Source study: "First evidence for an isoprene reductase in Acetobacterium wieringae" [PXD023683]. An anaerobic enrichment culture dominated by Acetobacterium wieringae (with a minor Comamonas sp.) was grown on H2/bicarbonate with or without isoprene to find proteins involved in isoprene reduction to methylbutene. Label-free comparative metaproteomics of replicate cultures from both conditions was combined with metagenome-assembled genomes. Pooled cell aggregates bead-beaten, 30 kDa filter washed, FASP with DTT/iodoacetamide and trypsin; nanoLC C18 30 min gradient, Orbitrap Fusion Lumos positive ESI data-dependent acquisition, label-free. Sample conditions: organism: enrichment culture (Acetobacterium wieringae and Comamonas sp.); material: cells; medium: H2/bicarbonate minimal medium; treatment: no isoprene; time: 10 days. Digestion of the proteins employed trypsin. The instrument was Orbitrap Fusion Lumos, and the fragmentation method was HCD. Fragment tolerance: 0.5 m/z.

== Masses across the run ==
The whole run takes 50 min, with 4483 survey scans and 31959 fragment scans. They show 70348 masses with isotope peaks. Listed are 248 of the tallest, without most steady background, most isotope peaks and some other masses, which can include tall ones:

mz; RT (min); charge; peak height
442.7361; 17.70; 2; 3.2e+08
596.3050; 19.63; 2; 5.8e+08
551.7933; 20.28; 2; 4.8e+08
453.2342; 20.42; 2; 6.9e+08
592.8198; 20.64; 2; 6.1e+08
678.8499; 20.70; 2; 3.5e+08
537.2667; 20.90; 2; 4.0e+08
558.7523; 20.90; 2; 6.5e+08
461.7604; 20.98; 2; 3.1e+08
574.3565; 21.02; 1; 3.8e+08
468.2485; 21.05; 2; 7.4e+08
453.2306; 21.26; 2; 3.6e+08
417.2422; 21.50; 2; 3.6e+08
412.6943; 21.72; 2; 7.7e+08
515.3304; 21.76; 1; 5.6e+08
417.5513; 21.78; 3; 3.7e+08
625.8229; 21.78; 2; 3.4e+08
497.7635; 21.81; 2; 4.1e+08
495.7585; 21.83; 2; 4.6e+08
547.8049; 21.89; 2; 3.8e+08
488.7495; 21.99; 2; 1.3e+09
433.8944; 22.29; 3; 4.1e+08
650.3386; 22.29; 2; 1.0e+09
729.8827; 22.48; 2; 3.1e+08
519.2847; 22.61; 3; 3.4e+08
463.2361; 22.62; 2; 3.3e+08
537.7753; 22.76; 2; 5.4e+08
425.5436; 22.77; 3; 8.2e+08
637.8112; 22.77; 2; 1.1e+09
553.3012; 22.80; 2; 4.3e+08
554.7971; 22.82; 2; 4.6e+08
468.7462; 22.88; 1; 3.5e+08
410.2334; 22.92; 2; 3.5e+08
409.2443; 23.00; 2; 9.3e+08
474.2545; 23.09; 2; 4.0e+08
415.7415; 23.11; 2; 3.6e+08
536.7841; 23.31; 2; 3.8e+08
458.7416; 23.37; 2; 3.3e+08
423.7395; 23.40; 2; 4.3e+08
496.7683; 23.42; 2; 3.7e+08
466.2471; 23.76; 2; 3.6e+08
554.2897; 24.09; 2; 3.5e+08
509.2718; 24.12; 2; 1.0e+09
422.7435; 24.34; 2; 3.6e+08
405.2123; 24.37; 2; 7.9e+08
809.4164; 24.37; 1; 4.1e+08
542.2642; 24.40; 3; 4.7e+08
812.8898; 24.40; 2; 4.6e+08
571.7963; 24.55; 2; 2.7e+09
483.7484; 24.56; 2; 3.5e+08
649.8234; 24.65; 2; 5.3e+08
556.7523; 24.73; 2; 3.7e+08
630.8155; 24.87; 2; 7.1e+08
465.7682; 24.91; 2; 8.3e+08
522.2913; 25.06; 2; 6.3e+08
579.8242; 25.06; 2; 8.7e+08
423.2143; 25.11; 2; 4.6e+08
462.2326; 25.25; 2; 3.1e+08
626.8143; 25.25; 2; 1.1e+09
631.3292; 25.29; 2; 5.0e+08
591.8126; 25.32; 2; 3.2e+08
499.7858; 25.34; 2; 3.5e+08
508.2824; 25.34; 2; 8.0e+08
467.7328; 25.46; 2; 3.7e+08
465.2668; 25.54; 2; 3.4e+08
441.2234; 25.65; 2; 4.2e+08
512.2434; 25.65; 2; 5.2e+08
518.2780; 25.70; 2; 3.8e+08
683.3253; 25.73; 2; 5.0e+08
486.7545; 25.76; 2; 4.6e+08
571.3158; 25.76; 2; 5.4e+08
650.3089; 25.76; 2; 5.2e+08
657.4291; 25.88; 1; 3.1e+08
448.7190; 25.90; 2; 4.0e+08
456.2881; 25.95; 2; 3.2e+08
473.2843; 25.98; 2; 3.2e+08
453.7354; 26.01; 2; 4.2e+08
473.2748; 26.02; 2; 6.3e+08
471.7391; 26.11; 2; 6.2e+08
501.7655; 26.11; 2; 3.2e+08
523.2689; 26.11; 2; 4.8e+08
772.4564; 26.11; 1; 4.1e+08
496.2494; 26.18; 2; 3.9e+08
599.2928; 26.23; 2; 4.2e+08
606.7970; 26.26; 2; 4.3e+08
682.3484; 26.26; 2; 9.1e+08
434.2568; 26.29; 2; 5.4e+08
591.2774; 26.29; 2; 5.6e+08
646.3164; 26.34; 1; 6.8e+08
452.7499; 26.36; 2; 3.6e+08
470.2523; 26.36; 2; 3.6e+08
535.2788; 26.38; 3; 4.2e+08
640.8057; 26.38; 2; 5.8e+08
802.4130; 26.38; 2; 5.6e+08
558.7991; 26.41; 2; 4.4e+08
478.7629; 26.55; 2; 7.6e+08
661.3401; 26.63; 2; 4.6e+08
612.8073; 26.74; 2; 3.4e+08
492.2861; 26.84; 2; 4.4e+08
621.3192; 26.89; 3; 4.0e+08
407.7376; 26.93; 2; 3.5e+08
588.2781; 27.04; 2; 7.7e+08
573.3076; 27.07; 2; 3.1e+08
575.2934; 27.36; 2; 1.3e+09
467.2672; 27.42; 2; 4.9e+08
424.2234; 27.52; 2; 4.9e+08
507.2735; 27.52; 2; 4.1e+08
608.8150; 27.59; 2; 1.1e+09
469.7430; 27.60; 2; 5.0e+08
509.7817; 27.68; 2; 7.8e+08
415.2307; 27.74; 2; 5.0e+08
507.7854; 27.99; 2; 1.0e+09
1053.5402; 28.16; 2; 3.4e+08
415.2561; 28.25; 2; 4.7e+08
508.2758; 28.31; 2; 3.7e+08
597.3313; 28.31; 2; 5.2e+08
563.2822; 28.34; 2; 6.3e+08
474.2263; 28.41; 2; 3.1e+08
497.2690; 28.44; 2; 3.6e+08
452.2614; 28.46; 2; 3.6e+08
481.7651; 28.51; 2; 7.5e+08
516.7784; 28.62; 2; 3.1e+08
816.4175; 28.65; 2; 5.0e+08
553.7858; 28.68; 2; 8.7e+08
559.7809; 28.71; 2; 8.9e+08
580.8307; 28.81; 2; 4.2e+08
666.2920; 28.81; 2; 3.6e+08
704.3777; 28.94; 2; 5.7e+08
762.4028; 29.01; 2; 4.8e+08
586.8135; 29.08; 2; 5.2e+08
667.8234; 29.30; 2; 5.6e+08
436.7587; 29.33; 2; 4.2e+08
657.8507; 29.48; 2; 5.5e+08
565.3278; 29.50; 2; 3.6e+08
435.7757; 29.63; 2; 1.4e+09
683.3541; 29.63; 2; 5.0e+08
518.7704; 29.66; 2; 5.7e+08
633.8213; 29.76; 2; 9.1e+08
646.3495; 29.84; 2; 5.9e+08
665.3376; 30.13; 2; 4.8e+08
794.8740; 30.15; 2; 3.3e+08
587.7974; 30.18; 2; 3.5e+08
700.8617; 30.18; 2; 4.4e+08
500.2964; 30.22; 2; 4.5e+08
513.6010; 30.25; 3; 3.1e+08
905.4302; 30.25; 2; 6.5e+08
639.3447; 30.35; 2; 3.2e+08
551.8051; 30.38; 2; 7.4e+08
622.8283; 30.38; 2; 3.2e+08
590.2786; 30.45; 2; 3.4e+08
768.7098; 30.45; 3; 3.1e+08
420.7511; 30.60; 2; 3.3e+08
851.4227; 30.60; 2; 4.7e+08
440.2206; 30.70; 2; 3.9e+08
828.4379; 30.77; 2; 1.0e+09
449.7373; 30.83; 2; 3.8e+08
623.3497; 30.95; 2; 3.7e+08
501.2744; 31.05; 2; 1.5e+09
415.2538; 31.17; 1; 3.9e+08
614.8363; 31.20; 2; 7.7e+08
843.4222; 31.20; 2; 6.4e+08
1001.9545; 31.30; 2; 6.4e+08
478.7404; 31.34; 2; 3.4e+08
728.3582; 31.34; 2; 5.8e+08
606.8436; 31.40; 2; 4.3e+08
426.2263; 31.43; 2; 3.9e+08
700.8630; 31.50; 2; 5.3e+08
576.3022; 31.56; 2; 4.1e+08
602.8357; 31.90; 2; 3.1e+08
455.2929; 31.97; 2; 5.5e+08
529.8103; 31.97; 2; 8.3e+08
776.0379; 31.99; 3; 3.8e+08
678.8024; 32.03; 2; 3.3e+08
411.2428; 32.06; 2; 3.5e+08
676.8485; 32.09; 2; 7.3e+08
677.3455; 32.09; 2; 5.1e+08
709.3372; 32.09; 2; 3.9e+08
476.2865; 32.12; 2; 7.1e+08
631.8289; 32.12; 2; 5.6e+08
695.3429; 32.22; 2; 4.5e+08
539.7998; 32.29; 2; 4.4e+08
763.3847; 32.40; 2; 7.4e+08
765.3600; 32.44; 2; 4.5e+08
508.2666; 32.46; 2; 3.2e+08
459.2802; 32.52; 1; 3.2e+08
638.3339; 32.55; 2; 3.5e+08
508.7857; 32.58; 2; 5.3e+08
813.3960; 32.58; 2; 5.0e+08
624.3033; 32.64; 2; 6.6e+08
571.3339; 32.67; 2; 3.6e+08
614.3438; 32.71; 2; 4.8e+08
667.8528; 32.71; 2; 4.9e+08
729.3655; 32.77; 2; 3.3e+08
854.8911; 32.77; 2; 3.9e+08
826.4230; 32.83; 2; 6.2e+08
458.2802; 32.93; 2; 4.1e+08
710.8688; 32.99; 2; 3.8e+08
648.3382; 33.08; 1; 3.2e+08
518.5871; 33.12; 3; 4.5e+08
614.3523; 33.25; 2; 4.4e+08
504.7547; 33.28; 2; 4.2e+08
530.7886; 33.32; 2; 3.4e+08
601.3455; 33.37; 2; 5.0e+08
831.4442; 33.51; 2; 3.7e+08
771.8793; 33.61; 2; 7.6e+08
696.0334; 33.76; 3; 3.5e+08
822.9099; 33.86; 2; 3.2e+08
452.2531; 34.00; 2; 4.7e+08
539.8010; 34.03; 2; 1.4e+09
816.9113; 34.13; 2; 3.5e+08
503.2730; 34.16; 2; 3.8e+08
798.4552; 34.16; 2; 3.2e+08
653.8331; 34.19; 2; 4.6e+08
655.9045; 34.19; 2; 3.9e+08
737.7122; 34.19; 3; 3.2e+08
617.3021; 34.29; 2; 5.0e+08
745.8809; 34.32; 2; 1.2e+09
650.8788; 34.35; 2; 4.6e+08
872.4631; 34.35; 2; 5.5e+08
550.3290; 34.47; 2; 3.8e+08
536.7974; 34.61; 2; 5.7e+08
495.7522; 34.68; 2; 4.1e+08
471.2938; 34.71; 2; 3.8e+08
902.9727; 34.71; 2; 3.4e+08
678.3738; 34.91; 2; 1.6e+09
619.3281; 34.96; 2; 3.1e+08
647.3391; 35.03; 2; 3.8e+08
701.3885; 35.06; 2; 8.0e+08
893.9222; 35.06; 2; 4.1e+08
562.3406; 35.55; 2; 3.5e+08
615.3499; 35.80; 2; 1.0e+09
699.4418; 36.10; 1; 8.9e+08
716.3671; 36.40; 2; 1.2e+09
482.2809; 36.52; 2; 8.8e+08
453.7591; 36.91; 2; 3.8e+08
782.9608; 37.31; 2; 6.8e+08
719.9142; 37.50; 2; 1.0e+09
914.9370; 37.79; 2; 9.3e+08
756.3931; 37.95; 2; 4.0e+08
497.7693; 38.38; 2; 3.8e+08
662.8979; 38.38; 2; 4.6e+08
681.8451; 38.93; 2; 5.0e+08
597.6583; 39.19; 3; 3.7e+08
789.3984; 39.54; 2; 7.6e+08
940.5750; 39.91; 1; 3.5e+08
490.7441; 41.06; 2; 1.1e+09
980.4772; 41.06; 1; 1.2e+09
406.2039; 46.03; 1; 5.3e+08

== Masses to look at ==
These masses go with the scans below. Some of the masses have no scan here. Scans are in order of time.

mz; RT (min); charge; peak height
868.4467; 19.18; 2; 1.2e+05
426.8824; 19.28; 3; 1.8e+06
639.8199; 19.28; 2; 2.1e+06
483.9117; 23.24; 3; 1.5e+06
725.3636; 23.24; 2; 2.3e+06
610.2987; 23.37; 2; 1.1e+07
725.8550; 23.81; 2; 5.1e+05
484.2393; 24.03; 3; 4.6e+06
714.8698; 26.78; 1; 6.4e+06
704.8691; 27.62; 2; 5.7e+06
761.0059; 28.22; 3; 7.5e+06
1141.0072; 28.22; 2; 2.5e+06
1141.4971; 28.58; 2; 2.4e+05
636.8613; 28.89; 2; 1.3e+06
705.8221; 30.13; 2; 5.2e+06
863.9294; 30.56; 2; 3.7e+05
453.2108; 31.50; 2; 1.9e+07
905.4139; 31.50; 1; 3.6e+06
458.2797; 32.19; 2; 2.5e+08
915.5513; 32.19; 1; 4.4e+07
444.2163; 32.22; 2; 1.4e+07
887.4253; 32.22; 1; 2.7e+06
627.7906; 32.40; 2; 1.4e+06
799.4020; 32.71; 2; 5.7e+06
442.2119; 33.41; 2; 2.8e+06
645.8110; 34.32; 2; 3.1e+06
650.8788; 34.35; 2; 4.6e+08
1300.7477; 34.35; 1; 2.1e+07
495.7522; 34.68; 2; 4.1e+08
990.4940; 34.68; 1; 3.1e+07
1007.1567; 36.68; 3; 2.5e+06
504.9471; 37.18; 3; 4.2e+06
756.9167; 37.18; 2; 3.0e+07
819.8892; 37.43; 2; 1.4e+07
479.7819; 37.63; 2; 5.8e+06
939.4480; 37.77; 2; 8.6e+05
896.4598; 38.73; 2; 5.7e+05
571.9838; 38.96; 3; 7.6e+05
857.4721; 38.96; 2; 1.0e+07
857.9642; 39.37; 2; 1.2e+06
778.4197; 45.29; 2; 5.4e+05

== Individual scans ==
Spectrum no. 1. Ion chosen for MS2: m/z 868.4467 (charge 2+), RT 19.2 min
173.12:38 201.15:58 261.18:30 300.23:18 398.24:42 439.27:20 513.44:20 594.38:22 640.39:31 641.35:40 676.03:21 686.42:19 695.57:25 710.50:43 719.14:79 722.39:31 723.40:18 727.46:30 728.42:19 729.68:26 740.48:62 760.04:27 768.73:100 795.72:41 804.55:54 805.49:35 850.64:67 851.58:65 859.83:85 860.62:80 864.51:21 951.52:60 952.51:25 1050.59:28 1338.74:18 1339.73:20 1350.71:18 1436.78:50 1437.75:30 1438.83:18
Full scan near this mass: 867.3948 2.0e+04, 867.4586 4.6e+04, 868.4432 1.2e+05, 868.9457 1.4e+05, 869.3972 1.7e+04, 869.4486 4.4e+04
Explained peaks:
- y14 2+, 768.73
- prec-H2O 2+, 859.83
- y13 2+, 719.14
- y8, 951.52
- b2, 201.15
- y13, 1436.78
- y3, 398.24
- b15 2+, 795.72
- a2, 173.12
- y5, 640.39
- y6, 727.46
- y13 M+1, 1437.75
- y2, 261.18
- y9, 1050.59
- y8 M+1, 952.51
- y7, 864.51
- y6 M+1, 728.42
- b7, 686.42
- b13, 1338.74
- b3, 300.23
Suggested sequence: TVVSGNQVSHSNKHNK (secure)

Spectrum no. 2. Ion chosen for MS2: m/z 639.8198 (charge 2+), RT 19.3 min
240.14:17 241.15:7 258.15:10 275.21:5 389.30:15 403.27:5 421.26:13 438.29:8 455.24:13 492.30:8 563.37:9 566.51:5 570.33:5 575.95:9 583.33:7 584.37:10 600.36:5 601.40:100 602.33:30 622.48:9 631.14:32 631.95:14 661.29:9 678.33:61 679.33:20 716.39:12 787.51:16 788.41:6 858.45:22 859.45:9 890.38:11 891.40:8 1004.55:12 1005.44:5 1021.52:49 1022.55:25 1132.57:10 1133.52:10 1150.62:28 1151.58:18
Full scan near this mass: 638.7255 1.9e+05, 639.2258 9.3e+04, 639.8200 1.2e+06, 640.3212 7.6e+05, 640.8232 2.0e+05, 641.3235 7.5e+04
Explained peaks:
- y5, 601.40
- b6, 678.33
- y9, 1021.52
- prec-H2O 2+, 631.14
- y5 M+1, 602.33
- y10, 1150.62
- y9 M+1, 1022.55
- y8, 858.45
- b6 M+1, 679.33
- y10 M+1, 1151.58
- b2-H2O, 240.14
- y7, 787.51
- y3, 389.30
- b3, 421.26
- b9 or y9-NH3, 1004.55
- y6, 716.39
- b8, 890.38
- y5-NH3, 584.37
- b10, 1132.57
- b2, 258.15
- b5, 563.37
- y8 M+1, 859.45
- y10 2+, 575.95
- b6-NH3, 661.29
- b4, 492.30
- b8 M+1, 891.40
- y5-H2O, 583.33
- y7 M+1, 788.41
- y2, 275.21
- b3-H2O, 403.27
Suggested sequence: KEYAADPDNKK (secure)

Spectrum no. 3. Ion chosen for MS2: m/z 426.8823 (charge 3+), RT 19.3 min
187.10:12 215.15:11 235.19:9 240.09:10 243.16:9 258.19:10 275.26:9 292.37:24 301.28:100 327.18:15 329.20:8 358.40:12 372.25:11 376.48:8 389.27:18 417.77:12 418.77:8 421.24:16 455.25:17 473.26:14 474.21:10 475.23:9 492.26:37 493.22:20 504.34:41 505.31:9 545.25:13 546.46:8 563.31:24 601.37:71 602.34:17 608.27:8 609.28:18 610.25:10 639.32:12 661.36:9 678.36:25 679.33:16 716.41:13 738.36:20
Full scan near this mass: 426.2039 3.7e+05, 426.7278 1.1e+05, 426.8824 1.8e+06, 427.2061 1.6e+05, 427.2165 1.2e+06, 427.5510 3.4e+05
Same neutral mass as scan 2, at another charge and at about the same time. The peaks in common include that scan's b3, b4, b5, b6, y2, y3, y5 and y6.
Explained peaks:
- y5 2+, 301.28
- y5, 601.37
- y4, 504.34
- b4, 492.26
- b6, 678.36
- b5, 563.31
- y3, 389.27
- y5 M+1, 602.34
- b3, 421.24
- y6, 716.41
- y3-NH3, 372.25
- b2, 258.19
- y2, 275.26
- y4 M+1, 505.31
Suggested sequence: KEYAADPDNKK (secure)

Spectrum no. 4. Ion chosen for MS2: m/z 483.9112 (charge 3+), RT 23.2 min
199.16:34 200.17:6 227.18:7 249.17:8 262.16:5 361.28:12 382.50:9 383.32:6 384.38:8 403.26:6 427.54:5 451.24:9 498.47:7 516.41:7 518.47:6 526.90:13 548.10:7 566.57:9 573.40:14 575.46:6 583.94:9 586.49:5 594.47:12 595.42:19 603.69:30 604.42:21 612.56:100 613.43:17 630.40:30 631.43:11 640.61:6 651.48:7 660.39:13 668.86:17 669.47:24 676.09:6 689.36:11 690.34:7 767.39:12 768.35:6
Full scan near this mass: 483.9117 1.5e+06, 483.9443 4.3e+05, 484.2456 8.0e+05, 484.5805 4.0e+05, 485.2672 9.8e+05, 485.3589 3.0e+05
Explained peaks:
- y12 2+, 612.56
- a2, 199.16
- y6, 630.40
- y13 2+, 668.86
- y5, 573.40
- y10 2+, 526.90
- y7, 767.39
- y3, 361.28
- y6 M+1, 631.43
- y11 2+, 583.94
- y7 2+, 384.38
- b2, 227.18
- y9 2+, 498.47
- y7 M+1, 768.35
- y2, 262.16
Suggested sequence: IIGNGNNHGPDVSR (secure)

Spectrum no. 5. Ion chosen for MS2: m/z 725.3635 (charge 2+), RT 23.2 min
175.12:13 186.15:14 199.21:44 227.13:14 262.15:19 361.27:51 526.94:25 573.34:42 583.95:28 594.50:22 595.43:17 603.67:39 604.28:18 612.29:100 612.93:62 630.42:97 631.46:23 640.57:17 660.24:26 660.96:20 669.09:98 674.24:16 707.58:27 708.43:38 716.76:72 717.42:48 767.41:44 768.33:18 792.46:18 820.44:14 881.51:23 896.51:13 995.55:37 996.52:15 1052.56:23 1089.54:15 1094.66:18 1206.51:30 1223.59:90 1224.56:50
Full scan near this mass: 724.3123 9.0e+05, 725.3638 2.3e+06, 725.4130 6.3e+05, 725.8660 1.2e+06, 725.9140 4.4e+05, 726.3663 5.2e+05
The same neutral mass as scan 4, in a different charge state and at about the same time. Recurring here: scan 4's y3, y5, y6, y7, y10 2+, y11 2+, y12 2+ and y13 2+.
Explained peaks:
- y12 2+, 612.29
- y13 2+, 669.09
- y6, 630.42
- y12, 1223.59
- prec-H2O 2+, 716.76
- y3, 361.27
- y12 M+1, 1224.56
- a2, 199.21
- y7, 767.41
- y5, 573.34
- y9, 995.55
- y12-NH3, 1206.51
- y11 2+, 583.95
- y10 2+, 526.94
- y10, 1052.56
- y6 M+1, 631.46
- y8, 881.51
- y2, 262.15
- y7 M+1, 768.33
- a8, 792.46
- b11, 1089.54
- y9 M+1, 996.52
- b2, 227.13
- b8, 820.44
- y1, 175.12
Suggested sequence: IIGNGNNHGPDVSR (secure)

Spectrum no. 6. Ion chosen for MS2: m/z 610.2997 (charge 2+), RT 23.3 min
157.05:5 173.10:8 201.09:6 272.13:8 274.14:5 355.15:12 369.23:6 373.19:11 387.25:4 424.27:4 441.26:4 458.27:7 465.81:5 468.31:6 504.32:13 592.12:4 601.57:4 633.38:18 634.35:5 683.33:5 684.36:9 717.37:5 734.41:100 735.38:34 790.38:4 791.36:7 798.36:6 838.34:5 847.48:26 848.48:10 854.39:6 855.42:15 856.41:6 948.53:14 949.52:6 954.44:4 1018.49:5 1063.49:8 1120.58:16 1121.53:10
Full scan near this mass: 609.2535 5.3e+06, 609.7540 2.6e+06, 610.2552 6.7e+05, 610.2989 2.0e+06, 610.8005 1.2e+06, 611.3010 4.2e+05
Explained peaks:
- y6, 734.41
- y6 M+1, 735.38
- y7, 847.48
- y5, 633.38
- y10, 1120.58
- y8, 948.53
- y4, 504.32
- b4-H2O, 355.15
- b4, 373.19
- y10 M+1, 1121.53
- y7 M+1, 848.48
- b3, 272.13
- y9, 1063.49
- a5, 458.27
- y8 M+1, 949.52
- b5-H2O, 468.31
- y8-H2O 2+, 465.81
- b2, 157.05
- y5 M+1, 634.35
- y6-NH3, 717.37
- y7 2+, 424.27
- prec-H2O 2+, 601.57
Suggested sequence: VGDTITETNNR (secure)

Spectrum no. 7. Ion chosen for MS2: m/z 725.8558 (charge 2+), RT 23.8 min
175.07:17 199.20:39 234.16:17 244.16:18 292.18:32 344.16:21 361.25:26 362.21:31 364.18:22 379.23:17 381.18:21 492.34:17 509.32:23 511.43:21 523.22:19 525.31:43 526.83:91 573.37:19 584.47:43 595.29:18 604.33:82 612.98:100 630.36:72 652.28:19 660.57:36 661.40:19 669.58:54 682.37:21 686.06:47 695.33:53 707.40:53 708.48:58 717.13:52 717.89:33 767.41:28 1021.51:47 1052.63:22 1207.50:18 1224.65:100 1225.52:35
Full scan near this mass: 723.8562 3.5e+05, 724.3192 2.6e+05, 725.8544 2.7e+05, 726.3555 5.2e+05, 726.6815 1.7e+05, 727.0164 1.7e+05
Relative to scan 5, the neutral mass is about 0.98 Da heavier. Shared peaks include that scan's y1, y3, y5, y6, y7, y10, y10 2+ and y13 2+.
Explained peaks:
- y12 2+, 612.98
- y12, 1224.65
- y10 2+, 526.83
- y6, 630.36
- y13 2+, 669.58
- prec-H2O 2+, 717.13
- y11 2+, 584.47
- a2, 199.20
- y12 M+1, 1225.52
- y7, 767.41
- y3, 361.25
- y10, 1052.63
- y3-NH3, 344.16
- b4-H2O, 381.18
- y5, 573.37
- b12 2+, 595.29
- y12-NH3, 1207.50
- y2-H2O, 244.16
- y1, 175.07
Suggested sequence: IIGN(deam)GNNHGPDVSR (probable)

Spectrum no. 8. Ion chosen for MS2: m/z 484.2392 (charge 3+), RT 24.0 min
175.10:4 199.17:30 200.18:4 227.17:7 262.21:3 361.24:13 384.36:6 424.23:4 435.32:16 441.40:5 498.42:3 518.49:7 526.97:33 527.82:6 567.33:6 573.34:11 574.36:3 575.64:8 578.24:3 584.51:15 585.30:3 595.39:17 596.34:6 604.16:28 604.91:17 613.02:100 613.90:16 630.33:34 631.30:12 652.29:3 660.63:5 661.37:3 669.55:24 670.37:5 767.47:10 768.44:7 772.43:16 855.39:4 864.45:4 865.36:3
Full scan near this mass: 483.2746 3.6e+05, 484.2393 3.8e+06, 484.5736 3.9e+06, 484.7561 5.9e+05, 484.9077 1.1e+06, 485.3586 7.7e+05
The same neutral mass as scan 7, at another charge and at about the same time. Recurring here: that scan's y3, y5, y6, y7, y10 2+, y11 2+, y12 2+ and y13 2+.
Explained peaks:
- y12 2+, 613.02
- y6, 630.33
- y10 2+, 526.97
- a2, 199.17
- y13 2+, 669.55
- b12 2+, 595.39
- y11 2+, 584.51
- y3, 361.24
- y6 M+1, 631.30
- y5, 573.34
- y7, 767.47
- b2, 227.17
- y7 2+, 384.36
- y8 2+, 441.40
- y8-NH3, 864.45
- y1, 175.10
- y9 2+, 498.42
- y2, 262.21
- y5 M+1, 574.36
Suggested sequence: IIGN(deam)GNNHGPDVSR (probable); alternatively IIGNGN(deam)NHGPDVSR (outside chance); alternatively IIGNGNN(deam)HGPDVSR (outside chance)
Localization is not certain.

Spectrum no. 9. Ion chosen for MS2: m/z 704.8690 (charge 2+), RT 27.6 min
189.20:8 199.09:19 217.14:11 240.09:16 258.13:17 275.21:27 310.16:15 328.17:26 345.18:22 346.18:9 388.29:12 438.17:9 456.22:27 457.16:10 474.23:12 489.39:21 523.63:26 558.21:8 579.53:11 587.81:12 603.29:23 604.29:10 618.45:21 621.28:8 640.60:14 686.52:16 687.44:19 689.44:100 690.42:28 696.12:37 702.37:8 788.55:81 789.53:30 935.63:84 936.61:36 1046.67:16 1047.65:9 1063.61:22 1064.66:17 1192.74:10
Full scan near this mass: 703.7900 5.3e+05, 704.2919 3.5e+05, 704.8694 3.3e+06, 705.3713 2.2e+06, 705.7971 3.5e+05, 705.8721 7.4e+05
Explained peaks:
- y6, 689.44
- y8, 935.63
- y7, 788.55
- prec-H2O 2+, 696.12
- y8 M+1, 936.61
- y7 M+1, 789.53
- y6 M+1, 690.42
- y2, 275.21
- b4-H2O, 456.22
- b3-H2O, 328.17
- b5-H2O, 603.29
- y6 2+, 345.18
- y9, 1063.61
- y4, 489.39
- y5, 618.45
- b2-H2O, 199.09
- y9 M+1, 1064.66
- y2-NH3, 258.13
- y9-NH3, 1046.67
- y11 2+, 640.60
- b4, 474.23
- y3, 388.29
- b2, 217.14
- y10, 1192.74
- y9-NH3 M+1, 1047.65
- b3, 346.18
- b5, 621.28
- b6-H2O, 702.37
- a2, 189.20
Suggested sequence: ESEQFVAETIKK (secure)

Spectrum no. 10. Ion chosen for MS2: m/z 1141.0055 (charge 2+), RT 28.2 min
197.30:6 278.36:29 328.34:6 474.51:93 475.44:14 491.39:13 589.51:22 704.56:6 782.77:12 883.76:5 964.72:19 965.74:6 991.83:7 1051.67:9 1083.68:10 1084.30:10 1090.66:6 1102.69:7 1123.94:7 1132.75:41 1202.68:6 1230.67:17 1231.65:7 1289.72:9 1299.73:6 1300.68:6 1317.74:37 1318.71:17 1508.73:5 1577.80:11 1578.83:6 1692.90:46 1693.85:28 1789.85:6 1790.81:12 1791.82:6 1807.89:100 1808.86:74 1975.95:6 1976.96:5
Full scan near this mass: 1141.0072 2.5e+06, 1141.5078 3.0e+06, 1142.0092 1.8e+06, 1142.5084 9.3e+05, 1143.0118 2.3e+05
Explained peaks:
- b16, 1807.89
- y4, 474.51
- b16 M+1, 1808.86
- b15, 1692.90
- b12, 1317.74
- y2, 278.36
- b15 M+1, 1693.85
- y5, 589.51
- y8, 964.72
- b11, 1230.67
- b12 M+1, 1318.71
- y4 M+1, 475.44
- y13 2+, 782.77
- b16-NH3, 1790.81
- b14, 1577.80
- y19 2+, 1083.68
- y9, 1051.67
- a12, 1289.72
- b11 M+1, 1231.65
- y17 2+, 991.83
- b10, 1102.69
- a11, 1202.68
- a18, 1975.95
- b16-NH3 M+1, 1791.82
- y8 M+1, 965.74
- b12-NH3, 1300.68
- b12-H2O, 1299.73
- b14 M+1, 1578.83
- b16-H2O, 1789.85
- y6, 704.56
- y15 2+, 883.76
Suggested sequence: DAISESDRNNQSPYDDPVMK (secure)

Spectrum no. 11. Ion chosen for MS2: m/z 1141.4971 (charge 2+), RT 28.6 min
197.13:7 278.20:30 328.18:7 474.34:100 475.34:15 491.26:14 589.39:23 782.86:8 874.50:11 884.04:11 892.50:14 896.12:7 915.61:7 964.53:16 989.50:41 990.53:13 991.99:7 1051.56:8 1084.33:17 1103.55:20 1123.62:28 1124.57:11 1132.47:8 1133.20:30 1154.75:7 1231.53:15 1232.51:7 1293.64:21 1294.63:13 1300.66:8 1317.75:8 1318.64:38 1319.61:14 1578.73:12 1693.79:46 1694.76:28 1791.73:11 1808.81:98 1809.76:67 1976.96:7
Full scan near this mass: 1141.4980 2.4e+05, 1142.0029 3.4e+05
Compared with scan 10, the neutral mass is about 0.98 Da heavier. Recurring here: scan 10's y2, y4, y5, y8, y9, y13 2+, y15 2+ and y17 2+.
Explained peaks:
- y4, 474.34
- b16, 1808.81
- b16 M+1, 1809.76
- b15, 1693.79
- b9, 989.50
- b12, 1318.64
- y2, 278.20
- b15 M+1, 1694.76
- y5, 589.39
- y11, 1293.64
- b10, 1103.55
- y19 2+, 1084.33
- y8, 964.53
- b11, 1231.53
- y4 M+1, 475.34
- b12 M+1, 1319.61
- b9 M+1, 990.53
- y11 M+1, 1294.63
- b14, 1578.73
- b8, 874.50
- b16-NH3, 1791.73
- y15 2+, 884.04
- y9, 1051.56
- b12-H2O, 1300.66
- y13 2+, 782.86
- prec-H2O 2+, 1132.47
- b16-H2O 2+, 896.12
- b11 M+1, 1232.51
- a18, 1976.96
- y17 2+, 991.99
Suggested sequence: DAISESDRN(deam)NQSPYDDPVMK (probable)

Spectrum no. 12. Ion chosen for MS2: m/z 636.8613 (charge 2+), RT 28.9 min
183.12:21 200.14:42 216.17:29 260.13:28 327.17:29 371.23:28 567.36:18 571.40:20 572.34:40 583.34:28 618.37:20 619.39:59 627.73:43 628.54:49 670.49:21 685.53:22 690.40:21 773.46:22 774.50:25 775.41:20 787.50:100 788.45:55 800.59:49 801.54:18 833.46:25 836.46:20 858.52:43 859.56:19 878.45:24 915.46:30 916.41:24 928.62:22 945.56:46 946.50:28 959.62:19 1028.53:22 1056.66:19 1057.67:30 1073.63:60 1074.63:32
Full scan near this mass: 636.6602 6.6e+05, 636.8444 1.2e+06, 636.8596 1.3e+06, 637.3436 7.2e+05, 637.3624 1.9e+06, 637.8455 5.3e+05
Explained peaks:
- y7, 800.59
- prec-H2O 2+, 627.73
- y5, 572.34
- y9, 1057.67
- b2, 216.17
- b3-H2O, 327.17
- y2, 260.13
- y3-NH3, 371.23
- y8, 928.62
- y6, 685.53
- y7 M+1, 801.54
Suggested sequence: NTEKDIALQLK (probable)

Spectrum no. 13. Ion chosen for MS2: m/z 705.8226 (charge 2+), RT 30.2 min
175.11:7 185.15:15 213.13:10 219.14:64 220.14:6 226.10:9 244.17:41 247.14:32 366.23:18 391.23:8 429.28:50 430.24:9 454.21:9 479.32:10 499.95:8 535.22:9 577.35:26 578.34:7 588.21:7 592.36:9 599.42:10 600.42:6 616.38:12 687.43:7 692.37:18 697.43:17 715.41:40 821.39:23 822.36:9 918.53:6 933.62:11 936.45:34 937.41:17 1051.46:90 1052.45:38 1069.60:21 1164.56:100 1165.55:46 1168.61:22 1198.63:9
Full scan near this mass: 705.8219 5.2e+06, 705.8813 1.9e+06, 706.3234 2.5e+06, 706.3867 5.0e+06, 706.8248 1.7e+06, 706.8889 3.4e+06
Explained peaks:
- y10, 1164.56
- y9, 1051.46
- a2, 219.14
- y10 M+1, 1165.55
- y9 M+1, 1052.45
- y8, 936.45
- b2, 247.14
- y5, 577.35
- y7, 821.39
- y6, 692.37
- y8 M+1, 937.41
- y7 M+1, 822.36
- y3, 391.23
- y5 M+1, 578.34
- y1, 175.11
- y8-H2O, 918.53
Suggested sequence: FVIDDEDSVSER (secure)

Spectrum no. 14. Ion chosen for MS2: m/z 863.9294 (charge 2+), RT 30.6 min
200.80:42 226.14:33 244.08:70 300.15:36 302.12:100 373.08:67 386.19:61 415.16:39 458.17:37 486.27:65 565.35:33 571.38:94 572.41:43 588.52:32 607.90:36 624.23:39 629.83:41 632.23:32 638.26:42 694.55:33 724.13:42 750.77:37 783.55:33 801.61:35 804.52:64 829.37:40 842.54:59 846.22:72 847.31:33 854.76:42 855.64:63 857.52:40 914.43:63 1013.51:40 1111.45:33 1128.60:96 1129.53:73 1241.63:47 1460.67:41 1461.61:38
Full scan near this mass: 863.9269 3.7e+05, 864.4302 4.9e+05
Explained peaks:
- y10, 1128.60
- y5, 571.38
- y10 M+1, 1129.53
- b5, 486.27
- y8, 914.43
- y11, 1241.63
- y5 M+1, 572.41
- prec-H2O 2+, 854.76
- y9, 1013.51
- b4, 415.16
- a5 or y8 2+, 458.17
- b3, 300.15
Suggested sequence: IADDAIDVDNNPEVVK (probable)

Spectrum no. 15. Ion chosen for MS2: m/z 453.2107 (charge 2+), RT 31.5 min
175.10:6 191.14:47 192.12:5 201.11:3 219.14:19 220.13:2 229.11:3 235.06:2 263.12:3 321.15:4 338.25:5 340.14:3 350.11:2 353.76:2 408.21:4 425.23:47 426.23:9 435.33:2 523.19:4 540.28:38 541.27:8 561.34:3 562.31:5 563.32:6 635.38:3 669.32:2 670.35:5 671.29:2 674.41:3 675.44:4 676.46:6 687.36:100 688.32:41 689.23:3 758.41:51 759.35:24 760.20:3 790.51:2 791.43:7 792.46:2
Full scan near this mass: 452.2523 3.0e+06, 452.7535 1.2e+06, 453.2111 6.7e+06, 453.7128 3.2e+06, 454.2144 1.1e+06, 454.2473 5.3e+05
Explained peaks:
- y5, 687.36
- y6, 758.41
- y3, 425.23
- a2, 191.14
- y5 M+1, 688.32
- y4, 540.28
- y6 M+1, 759.35
- b2, 219.14
- y3 M+1, 426.23
- y4 M+1, 541.27
- y1, 175.10
- y5-NH3, 670.35
- y2-NH3, 321.15
- y3-NH3, 408.21
- y4-NH3, 523.19
- b2-H2O, 201.11
- y5-H2O, 669.32
- y5-NH3 M+1, 671.29
Suggested sequence: FAFDSYR (secure)

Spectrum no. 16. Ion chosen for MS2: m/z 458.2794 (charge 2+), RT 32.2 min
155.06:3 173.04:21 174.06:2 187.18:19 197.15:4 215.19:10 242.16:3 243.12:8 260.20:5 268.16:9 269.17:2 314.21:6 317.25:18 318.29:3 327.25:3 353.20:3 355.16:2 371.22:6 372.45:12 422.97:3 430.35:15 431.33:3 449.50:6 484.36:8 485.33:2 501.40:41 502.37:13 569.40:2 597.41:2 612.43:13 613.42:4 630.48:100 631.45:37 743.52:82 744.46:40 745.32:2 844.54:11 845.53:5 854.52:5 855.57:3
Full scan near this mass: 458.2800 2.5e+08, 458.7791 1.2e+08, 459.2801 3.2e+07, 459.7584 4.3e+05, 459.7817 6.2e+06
Explained peaks:
- y6, 630.48
- y7, 743.52
- y5, 501.40
- y7 M+1, 744.46
- y6 M+1, 631.45
- b2, 173.04
- y3, 317.25
- y4, 430.35
- y6-H2O, 612.43
- y5 M+1, 502.37
- y7 2+, 372.45
- y8, 844.54
- b3-H2O, 268.16
- y5-NH3, 484.36
- y2-NH3, 243.12
- prec-H2O 2+, 449.50
- y8 M+1, 845.53
- y2, 260.20
- b2-H2O, 155.06
- y4 M+1, 431.33
- y8 2+, 422.97
- y5-NH3 M+1, 485.33
Suggested sequence: ATIEALGLK (secure)

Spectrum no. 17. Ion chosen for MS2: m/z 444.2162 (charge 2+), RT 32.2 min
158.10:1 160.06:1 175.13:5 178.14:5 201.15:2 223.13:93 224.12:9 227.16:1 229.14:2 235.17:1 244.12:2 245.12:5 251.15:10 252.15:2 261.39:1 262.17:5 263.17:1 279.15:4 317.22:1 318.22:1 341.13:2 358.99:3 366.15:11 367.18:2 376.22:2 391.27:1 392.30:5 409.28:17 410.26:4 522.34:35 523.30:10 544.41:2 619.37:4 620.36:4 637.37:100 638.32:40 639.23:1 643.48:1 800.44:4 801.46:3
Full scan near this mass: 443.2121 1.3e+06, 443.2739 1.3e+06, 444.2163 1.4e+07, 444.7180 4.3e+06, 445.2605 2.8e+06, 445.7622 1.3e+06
Explained peaks:
- y5, 637.37
- a2, 223.13
- y5 M+1, 638.32
- y4, 522.34
- y3, 409.28
- b3, 366.15
- b2, 251.15
- y4 M+1, 523.30
- y2, 262.17
- y1, 175.13
- y2-NH3, 245.12
- y5-NH3, 620.36
- y3 M+1, 410.26
- y6, 800.44
- y5-H2O, 619.37
- y6 M+1, 801.46
- b3 M+1, 367.18
Suggested sequence: SYDLFSR (secure)

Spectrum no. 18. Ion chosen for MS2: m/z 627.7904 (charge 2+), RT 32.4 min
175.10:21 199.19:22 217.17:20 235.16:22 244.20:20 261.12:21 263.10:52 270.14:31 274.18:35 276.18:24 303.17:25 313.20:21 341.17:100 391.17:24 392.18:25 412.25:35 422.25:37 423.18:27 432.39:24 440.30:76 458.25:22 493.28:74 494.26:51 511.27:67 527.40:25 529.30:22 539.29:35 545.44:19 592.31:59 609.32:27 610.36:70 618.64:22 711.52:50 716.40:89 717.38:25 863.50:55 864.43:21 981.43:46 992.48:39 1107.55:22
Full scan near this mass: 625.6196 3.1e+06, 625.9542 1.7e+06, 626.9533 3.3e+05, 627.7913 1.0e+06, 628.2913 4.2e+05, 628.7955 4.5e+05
Explained peaks:
- y7, 716.40
- a4, 511.27
- y8, 863.50
- b2, 263.10
- y9, 992.48
- b4, 539.29
- b3, 392.18
- y5-H2O, 527.40
- y7 M+1, 717.38
- y3, 303.17
- y4 or y8 2+, 432.39
- prec-H2O 2+, 618.64
- y10, 1107.55
- a2, 235.16
- y8 M+1, 864.43
- y1, 175.10
- y5 or y10-H2O 2+, 545.44
Suggested sequence: FDEFGNLEGAR (secure)

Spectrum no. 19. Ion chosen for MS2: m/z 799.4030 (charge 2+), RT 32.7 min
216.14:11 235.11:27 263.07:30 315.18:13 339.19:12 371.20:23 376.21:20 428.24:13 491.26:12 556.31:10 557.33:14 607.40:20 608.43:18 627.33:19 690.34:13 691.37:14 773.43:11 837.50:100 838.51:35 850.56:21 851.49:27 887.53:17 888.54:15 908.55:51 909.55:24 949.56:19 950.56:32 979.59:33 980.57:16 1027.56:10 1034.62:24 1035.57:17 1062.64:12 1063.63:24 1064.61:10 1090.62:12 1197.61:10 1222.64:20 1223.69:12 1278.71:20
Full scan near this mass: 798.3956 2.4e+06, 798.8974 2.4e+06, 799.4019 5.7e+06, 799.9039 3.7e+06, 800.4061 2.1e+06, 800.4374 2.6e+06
Explained peaks:
- y8, 837.50
- y9, 908.55
- y8 M+1, 838.51
- y10, 979.59
- b2, 263.07
- a2, 235.11
- y9 M+1, 909.55
- y3, 371.20
- y12, 1222.64
- b3, 376.21
- y6, 627.33
- y10 M+1, 980.57
- y4, 428.24
- b6, 690.34
- b4, 491.26
- y12 M+1, 1223.69
- y11-NH3, 1090.62
- y5, 556.31
Suggested sequence: DFLDQAAPLAQGSHK (secure)

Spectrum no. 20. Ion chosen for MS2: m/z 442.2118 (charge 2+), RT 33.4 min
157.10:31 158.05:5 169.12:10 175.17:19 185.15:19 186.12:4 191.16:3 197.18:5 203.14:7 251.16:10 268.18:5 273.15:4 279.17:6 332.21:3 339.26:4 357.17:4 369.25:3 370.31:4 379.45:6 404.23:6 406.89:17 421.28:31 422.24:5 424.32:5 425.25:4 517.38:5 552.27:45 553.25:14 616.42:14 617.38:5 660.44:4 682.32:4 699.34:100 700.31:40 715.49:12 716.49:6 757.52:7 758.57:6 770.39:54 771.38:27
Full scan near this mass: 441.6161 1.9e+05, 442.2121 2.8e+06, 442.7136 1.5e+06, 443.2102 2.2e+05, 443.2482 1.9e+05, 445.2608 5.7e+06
Explained peaks:
- y5, 699.34
- y6, 770.39
- y4, 552.27
- y5 M+1, 700.31
- a2, 157.10
- y3, 421.28
- y6 M+1, 771.38
- b2, 185.15
- y1, 175.17
- y4 M+1, 553.25
- y3-NH3, 404.23
- y3 M+1, 422.24
- y5-NH3, 682.32
- y2-NH3, 273.15
- b3, 332.21
Suggested sequence: LAFMMDR (secure)

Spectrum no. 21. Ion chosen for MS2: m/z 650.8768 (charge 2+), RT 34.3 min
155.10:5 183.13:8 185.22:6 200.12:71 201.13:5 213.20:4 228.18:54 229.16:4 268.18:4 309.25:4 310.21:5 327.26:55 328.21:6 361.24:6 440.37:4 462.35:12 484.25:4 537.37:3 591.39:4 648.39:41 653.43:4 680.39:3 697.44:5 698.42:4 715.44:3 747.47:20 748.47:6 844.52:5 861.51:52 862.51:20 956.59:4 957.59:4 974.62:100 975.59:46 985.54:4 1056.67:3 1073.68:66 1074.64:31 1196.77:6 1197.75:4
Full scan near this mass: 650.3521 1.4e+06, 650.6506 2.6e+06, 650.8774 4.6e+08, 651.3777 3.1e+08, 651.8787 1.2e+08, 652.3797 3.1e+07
Explained peaks:
- y9, 974.62
- a2, 200.12
- y10, 1073.68
- b3, 327.26
- b2, 228.18
- y8, 861.51
- y9 M+1, 975.59
- y6, 648.39
- y10 M+1, 1074.64
- y7, 747.47
- y8 M+1, 862.51
- y4, 462.35
- y7 M+1, 748.47
- y3, 361.24
- b3-NH3, 310.21
- y8-NH3, 844.52
- y5, 591.39
- y9-NH3, 957.59
- b6, 653.43
- b4, 440.37
- b3-H2O, 309.25
- y9-H2O, 956.59
- y10-NH3, 1056.67
- b5-NH3, 537.37
Suggested sequence: NLVLNVGETTIK (secure)

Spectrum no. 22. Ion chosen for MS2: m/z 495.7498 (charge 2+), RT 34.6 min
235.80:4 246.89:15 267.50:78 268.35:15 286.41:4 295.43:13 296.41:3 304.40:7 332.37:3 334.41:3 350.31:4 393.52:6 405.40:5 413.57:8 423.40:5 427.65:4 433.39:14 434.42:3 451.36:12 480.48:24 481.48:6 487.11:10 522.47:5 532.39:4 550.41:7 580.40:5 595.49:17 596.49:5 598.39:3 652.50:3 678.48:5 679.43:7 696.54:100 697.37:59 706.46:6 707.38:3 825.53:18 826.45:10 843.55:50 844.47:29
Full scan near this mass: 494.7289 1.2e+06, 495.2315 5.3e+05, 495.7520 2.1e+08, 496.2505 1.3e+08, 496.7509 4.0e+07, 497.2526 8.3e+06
Explained peaks:
- y6, 696.54
- a2, 267.50
- y6 M+1, 697.37
- y7, 843.55
- y4, 480.48
- y7-H2O, 825.53
- y5, 595.49
- b2, 295.43
- y7-H2O M+1, 826.45
- prec-H2O 2+, 487.11
- y7-H2O 2+, 413.57
- y6-NH3, 679.43
- y4 M+1, 481.48
- y3, 393.52
- y5 M+1, 596.49
- y6-H2O, 678.48
- b5-H2O, 580.40
- b5, 598.39
Suggested sequence: FFTDSFVK (secure)

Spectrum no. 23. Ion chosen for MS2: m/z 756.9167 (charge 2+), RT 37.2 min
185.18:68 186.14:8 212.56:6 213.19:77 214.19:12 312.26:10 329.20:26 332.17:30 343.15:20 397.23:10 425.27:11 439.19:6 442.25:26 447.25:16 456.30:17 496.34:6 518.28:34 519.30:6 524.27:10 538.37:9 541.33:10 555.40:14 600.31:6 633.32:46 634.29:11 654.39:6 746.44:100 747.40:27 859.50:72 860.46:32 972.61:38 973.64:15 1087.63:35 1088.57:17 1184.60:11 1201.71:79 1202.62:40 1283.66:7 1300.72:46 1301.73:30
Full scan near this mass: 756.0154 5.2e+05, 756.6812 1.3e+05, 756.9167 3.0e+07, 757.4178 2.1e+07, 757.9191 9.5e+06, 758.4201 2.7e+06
Explained peaks:
- y7, 746.44
- y11, 1201.71
- b2, 213.19
- y8, 859.50
- a2, 185.18
- y12, 1300.72
- y6, 633.32
- y11 M+1, 1202.62
- y9, 972.61
- y10, 1087.63
- y5, 518.28
- y8 M+1, 860.46
- y12 M+1, 1301.73
- y3, 332.17
- y7 M+1, 747.40
- y10 M+1, 1088.57
- y4, 447.25
- y9 M+1, 973.64
- y11-NH3, 1184.60
- y6 M+1, 634.29
- b5, 541.33
- b3, 312.26
- b5-NH3, 524.27
- y12-NH3, 1283.66
- y5 M+1, 519.30
- b6, 654.39
Suggested sequence: VLVNDLILDADGQK (secure)

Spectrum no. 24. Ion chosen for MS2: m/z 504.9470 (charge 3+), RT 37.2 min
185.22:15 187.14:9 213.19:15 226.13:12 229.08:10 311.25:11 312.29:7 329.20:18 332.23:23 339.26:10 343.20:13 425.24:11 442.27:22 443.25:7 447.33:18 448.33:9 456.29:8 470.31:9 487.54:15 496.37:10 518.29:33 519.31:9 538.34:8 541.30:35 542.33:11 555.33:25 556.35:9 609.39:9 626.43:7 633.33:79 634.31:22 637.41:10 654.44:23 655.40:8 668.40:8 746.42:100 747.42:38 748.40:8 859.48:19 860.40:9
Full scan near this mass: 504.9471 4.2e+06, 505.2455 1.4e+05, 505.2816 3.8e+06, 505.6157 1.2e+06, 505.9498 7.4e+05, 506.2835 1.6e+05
The same neutral mass as scan 23, at another charge and at about the same time. Shared peaks include scan 23's b5, b6, y3, y4, y5, y6, y7 and y8.
Explained peaks:
- y7, 746.42
- y6, 633.33
- y7 M+1, 747.42
- b5, 541.30
- y5, 518.29
- b6, 654.44
- y3, 332.23
- y6 M+1, 634.31
- y8, 859.48
- y4, 447.33
- b2, 213.19
- a2, 185.22
- b5 M+1, 542.33
- b6-NH3, 637.41
- y5 M+1, 519.31
- y8 M+1, 860.40
- b6 M+1, 655.40
- a6, 626.43
- b3, 312.29
Suggested sequence: VLVNDLILDADGQK (secure)

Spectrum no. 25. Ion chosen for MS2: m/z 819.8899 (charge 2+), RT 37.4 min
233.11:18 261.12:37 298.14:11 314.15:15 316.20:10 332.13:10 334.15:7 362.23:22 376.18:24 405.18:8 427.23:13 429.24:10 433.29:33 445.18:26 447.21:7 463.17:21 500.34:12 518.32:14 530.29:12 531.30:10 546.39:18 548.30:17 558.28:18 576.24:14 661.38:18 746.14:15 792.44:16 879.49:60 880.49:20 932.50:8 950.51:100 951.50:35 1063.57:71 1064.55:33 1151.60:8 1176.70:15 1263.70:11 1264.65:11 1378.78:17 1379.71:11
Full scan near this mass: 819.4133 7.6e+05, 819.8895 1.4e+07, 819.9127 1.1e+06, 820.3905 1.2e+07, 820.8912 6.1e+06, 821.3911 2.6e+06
Explained peaks:
- y9, 950.51
- y10, 1063.57
- y8, 879.49
- b2 or y2, 261.12
- y9 M+1, 951.50
- y4, 433.29
- y10 M+1, 1064.55
- b4-H2O, 445.18
- b3, 376.18
- y3, 362.23
- b4, 463.17
- y8 M+1, 880.49
- y5, 546.39
- a2, 233.11
- y6, 661.38
- b5-H2O, 558.28
- a5, 548.30
- y13, 1378.78
- y7, 792.44
- y11, 1176.70
- b5, 576.24
- y12, 1263.70
- y12 M+1, 1264.65
- y13 M+1, 1379.71
- y9-H2O, 932.50
Suggested sequence: MEDSLLASMDIATNK (secure)

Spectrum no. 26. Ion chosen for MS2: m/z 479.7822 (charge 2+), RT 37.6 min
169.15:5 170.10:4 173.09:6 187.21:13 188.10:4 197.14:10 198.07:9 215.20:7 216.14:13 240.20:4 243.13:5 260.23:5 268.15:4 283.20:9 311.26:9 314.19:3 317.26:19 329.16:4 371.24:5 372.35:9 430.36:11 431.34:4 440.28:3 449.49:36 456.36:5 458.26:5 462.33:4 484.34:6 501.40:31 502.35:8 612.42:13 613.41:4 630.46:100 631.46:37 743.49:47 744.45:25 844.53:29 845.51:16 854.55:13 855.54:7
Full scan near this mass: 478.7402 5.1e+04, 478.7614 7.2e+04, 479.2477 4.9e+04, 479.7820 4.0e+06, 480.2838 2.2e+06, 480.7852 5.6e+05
Against scan 16, this peptide measures about 43.01 Da heavier. Shared peaks include scan 16's y2, y3, y4, y5, y6, y7, y7 2+ and y8. Shifted by that mass: scan 16's b2 to 216.14.
Explained peaks:
- y6, 630.46
- y7, 743.49
- y6 M+1, 631.46
- y5, 501.40
- y8, 844.53
- y7 M+1, 744.45
- y3, 317.26
- y8 M+1, 845.51
- b2, 216.14
- y6-H2O, 612.42
- y4, 430.36
- y7 2+, 372.35
- b3-H2O, 311.26
- y5 M+1, 502.35
- y5-NH3, 484.34
- y2, 260.23
- b4, 458.26
- y2-NH3, 243.13
- y4 M+1, 431.34
- b3, 329.16
- b4-H2O, 440.28
Suggested sequence: (carb)-ATIEALGLK (favoured)

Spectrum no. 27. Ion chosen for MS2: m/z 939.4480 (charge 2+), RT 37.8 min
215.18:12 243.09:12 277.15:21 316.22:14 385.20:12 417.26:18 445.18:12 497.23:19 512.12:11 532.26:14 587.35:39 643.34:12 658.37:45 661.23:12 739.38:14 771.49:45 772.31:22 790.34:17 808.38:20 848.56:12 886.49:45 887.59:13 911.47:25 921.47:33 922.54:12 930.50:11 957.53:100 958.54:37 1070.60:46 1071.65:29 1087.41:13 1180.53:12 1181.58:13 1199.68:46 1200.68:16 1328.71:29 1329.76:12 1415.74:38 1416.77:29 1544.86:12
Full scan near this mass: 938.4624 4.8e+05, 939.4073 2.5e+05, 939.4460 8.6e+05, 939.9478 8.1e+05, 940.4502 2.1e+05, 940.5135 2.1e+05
Explained peaks:
- y9, 957.53
- y10, 1070.60
- y11, 1199.68
- y7, 771.49
- y6, 658.37
- y8, 886.49
- y5, 587.35
- y13, 1415.74
- y9 M+1, 958.54
- b8, 921.47
- y12, 1328.71
- y13 M+1, 1416.77
- y10 M+1, 1071.65
- y7 M+1, 772.31
- b7, 808.38
- y3, 417.26
- b7-H2O, 790.34
- y11 M+1, 1200.68
- b3-H2O, 316.22
- b5-H2O, 532.26
- y8 M+1, 887.59
- y11-H2O, 1181.58
- b4-H2O, 445.18
- y14, 1544.86
- y12 M+1, 1329.76
- b6-H2O, 661.23
- b8 M+1, 922.54
- prec-H2O 2+, 930.50
Suggested sequence: EGFESEEIADLAGLNQR (secure)

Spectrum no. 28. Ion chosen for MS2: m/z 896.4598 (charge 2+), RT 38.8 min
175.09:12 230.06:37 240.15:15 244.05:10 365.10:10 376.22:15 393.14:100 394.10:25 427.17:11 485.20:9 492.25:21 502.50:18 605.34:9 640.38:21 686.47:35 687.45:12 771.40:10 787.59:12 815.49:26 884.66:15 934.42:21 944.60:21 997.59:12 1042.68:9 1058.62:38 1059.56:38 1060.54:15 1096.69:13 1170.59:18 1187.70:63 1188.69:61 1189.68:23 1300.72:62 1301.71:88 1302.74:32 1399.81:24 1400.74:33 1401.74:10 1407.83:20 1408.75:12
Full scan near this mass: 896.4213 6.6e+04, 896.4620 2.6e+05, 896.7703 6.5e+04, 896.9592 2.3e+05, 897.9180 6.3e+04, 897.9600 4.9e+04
Explained peaks:
- b3, 393.14
- y10, 1187.70
- y11, 1300.72
- y9, 1058.62
- b2, 230.06
- y6, 686.47
- y7, 815.49
- b3 M+1, 394.10
- y12, 1399.81
- y8, 944.60
- b4, 492.25
- y10-NH3, 1170.59
- y4, 502.50
- b3-NH3, 376.22
- y6 M+1, 687.45
- y1, 175.09
- a3, 365.10
- b5, 605.34
Suggested sequence: NDYVIENEEALTLLR (secure)

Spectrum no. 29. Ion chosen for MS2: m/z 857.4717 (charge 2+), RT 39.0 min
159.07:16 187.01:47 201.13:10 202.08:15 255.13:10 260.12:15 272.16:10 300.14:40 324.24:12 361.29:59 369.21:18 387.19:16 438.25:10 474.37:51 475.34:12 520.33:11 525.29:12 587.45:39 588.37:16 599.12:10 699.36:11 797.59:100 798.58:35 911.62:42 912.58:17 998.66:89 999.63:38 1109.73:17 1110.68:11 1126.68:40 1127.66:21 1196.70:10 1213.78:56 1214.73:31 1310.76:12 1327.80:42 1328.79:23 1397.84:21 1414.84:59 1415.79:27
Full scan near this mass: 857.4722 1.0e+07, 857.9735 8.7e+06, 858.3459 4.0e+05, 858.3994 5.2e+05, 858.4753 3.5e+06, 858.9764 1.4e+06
Explained peaks:
- y7, 797.59
- y9, 998.66
- y13, 1414.84
- y3, 361.29
- y11, 1213.78
- y4, 474.37
- b2, 187.01
- y8, 911.62
- y12, 1327.80
- y10, 1126.68
- b3, 300.14
- y5, 587.45
- y9 M+1, 999.63
- y7 M+1, 798.58
- y11 M+1, 1214.73
- y13 M+1, 1415.79
- y12 M+1, 1328.79
- y13-NH3, 1397.84
- b4-H2O, 369.21
- y8 M+1, 912.58
- y10-NH3, 1109.73
- b4, 387.19
- a2, 159.07
- y2, 260.12
- y12-NH3, 1310.76
- y4 M+1, 475.34
- b7-NH3, 699.36
- y10-NH3 M+1, 1110.68
- y11-NH3, 1196.70
- a3, 272.16
Suggested sequence: DALSNSQSNPLLLTLK (secure)

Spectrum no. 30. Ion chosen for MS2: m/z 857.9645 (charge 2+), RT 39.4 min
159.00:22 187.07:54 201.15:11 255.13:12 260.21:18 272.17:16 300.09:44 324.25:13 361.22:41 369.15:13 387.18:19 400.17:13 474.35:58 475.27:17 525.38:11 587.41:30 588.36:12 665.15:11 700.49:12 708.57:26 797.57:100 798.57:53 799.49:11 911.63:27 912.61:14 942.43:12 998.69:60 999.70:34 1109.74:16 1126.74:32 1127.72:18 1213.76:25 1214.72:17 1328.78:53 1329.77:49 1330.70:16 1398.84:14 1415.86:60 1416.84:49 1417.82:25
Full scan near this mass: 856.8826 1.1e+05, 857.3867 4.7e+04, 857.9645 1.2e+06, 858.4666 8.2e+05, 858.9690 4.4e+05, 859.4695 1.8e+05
Explained peaks:
- y7, 797.57
- y13, 1415.86
- y4, 474.35
- b2, 187.07
- y12, 1328.78
- y7 M+1, 798.57
- y13 M+1, 1416.84
- y12 M+1, 1329.77
- b3, 300.09
- y3, 361.22
- y5, 587.41
- y13 2+, 708.57
- a2, 159.00
- b4, 387.18
- y2, 260.21
- y10, 1127.72
- y4 M+1, 475.27
- y11, 1214.72
- y10-H2O, 1109.74
- a3, 272.17
- y8, 912.61
- y13-NH3, 1398.84
- b4-H2O, 369.15
- y6, 700.49
- y12 2+, 665.15
Suggested sequence: DALSNSQSN(deam)PLLLTLK (uncertain); alternatively DALSN(deam)SQSNPLLLTLK (outside chance); alternatively DALSNSQ(deam)SNPLLLTLK (outside chance)
Localization is not certain.

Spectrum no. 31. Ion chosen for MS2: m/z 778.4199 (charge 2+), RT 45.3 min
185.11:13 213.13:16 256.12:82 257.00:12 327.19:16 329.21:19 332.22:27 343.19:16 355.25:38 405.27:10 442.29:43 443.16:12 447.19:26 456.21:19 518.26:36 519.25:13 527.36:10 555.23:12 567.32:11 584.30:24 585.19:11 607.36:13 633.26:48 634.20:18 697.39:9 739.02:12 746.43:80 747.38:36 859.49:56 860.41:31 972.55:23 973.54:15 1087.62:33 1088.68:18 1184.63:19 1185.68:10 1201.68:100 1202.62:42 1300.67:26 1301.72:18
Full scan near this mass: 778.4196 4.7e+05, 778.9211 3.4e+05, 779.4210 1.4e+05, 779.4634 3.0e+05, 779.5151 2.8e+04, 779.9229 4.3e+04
Compared with scan 24, this peptide measures about 43.01 Da heavier. Recurring here: scan 24's y3, y4, y5, y6, y7 and y8. Moved by the same mass: that scan's b2 to 256.12, b3 to 355.25, b5 to 584.30, b6 to 697.39.
Explained peaks:
- y11, 1201.68
- b2, 256.12
- y7, 746.43
- y8, 859.49
- y6, 633.26
- y11 M+1, 1202.62
- b3, 355.25
- y5, 518.26
- y7 M+1, 747.38
- y10, 1087.62
- y8 M+1, 860.41
- y3, 332.22
- y12, 1300.67
- y4, 447.19
- b5, 584.30
- y9, 972.55
- y11-NH3, 1184.63
- y6 M+1, 634.20
- y10 M+1, 1088.68
- y12 M+1, 1301.72
- a3, 327.19
- y9 M+1, 973.54
- y5 M+1, 519.25
- b5 M+1, 585.19
- b5-NH3, 567.32
- y11-NH3 M+1, 1185.68
- b6, 697.39
Suggested sequence: (carb)-VLVNDLILDADGQK (favoured)

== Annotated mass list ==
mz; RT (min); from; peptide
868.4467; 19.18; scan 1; TVVSGNQVSHSNKHNK
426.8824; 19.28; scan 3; KEYAADPDNKK
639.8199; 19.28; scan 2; KEYAADPDNKK
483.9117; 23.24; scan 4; IIGNGNNHGPDVSR
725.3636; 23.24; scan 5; IIGNGNNHGPDVSR
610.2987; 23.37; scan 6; VGDTITETNNR
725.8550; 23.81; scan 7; IIGN(deam)GNNHGPDVSR
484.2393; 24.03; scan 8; IIGN(deam)GNNHGPDVSR (site uncertain)
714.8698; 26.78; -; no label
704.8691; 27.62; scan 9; ESEQFVAETIKK
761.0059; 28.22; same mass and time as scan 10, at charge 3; DAISESDRNNQSPYDDPVMK
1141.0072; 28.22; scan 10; DAISESDRNNQSPYDDPVMK
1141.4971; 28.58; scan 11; DAISESDRN(deam)NQSPYDDPVMK
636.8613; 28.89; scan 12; NTEKDIALQLK
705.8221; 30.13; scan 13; FVIDDEDSVSER
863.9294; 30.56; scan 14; IADDAIDVDNNPEVVK
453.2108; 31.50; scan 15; FAFDSYR
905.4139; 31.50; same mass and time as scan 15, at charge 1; FAFDSYR
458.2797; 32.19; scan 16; ATIEALGLK
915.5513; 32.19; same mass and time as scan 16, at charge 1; ATIEALGLK
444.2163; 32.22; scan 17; SYDLFSR
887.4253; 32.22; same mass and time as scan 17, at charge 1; SYDLFSR
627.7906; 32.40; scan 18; FDEFGNLEGAR
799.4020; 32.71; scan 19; DFLDQAAPLAQGSHK
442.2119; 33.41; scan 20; LAFMMDR
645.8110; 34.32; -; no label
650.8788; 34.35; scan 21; NLVLNVGETTIK
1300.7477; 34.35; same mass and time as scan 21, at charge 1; NLVLNVGETTIK
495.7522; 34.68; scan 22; FFTDSFVK
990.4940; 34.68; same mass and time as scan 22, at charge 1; FFTDSFVK
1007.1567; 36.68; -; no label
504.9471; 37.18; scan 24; VLVNDLILDADGQK
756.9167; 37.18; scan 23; VLVNDLILDADGQK
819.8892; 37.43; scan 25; MEDSLLASMDIATNK
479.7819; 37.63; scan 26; (carb)-ATIEALGLK (uncertain)
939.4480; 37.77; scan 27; EGFESEEIADLAGLNQR
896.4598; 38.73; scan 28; NDYVIENEEALTLLR
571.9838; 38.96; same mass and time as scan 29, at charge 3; DALSNSQSNPLLLTLK
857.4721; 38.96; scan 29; DALSNSQSNPLLLTLK
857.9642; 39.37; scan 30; DALSNSQSN(deam)PLLLTLK (site uncertain)
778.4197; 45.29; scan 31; (carb)-VLVNDLILDADGQK (uncertain)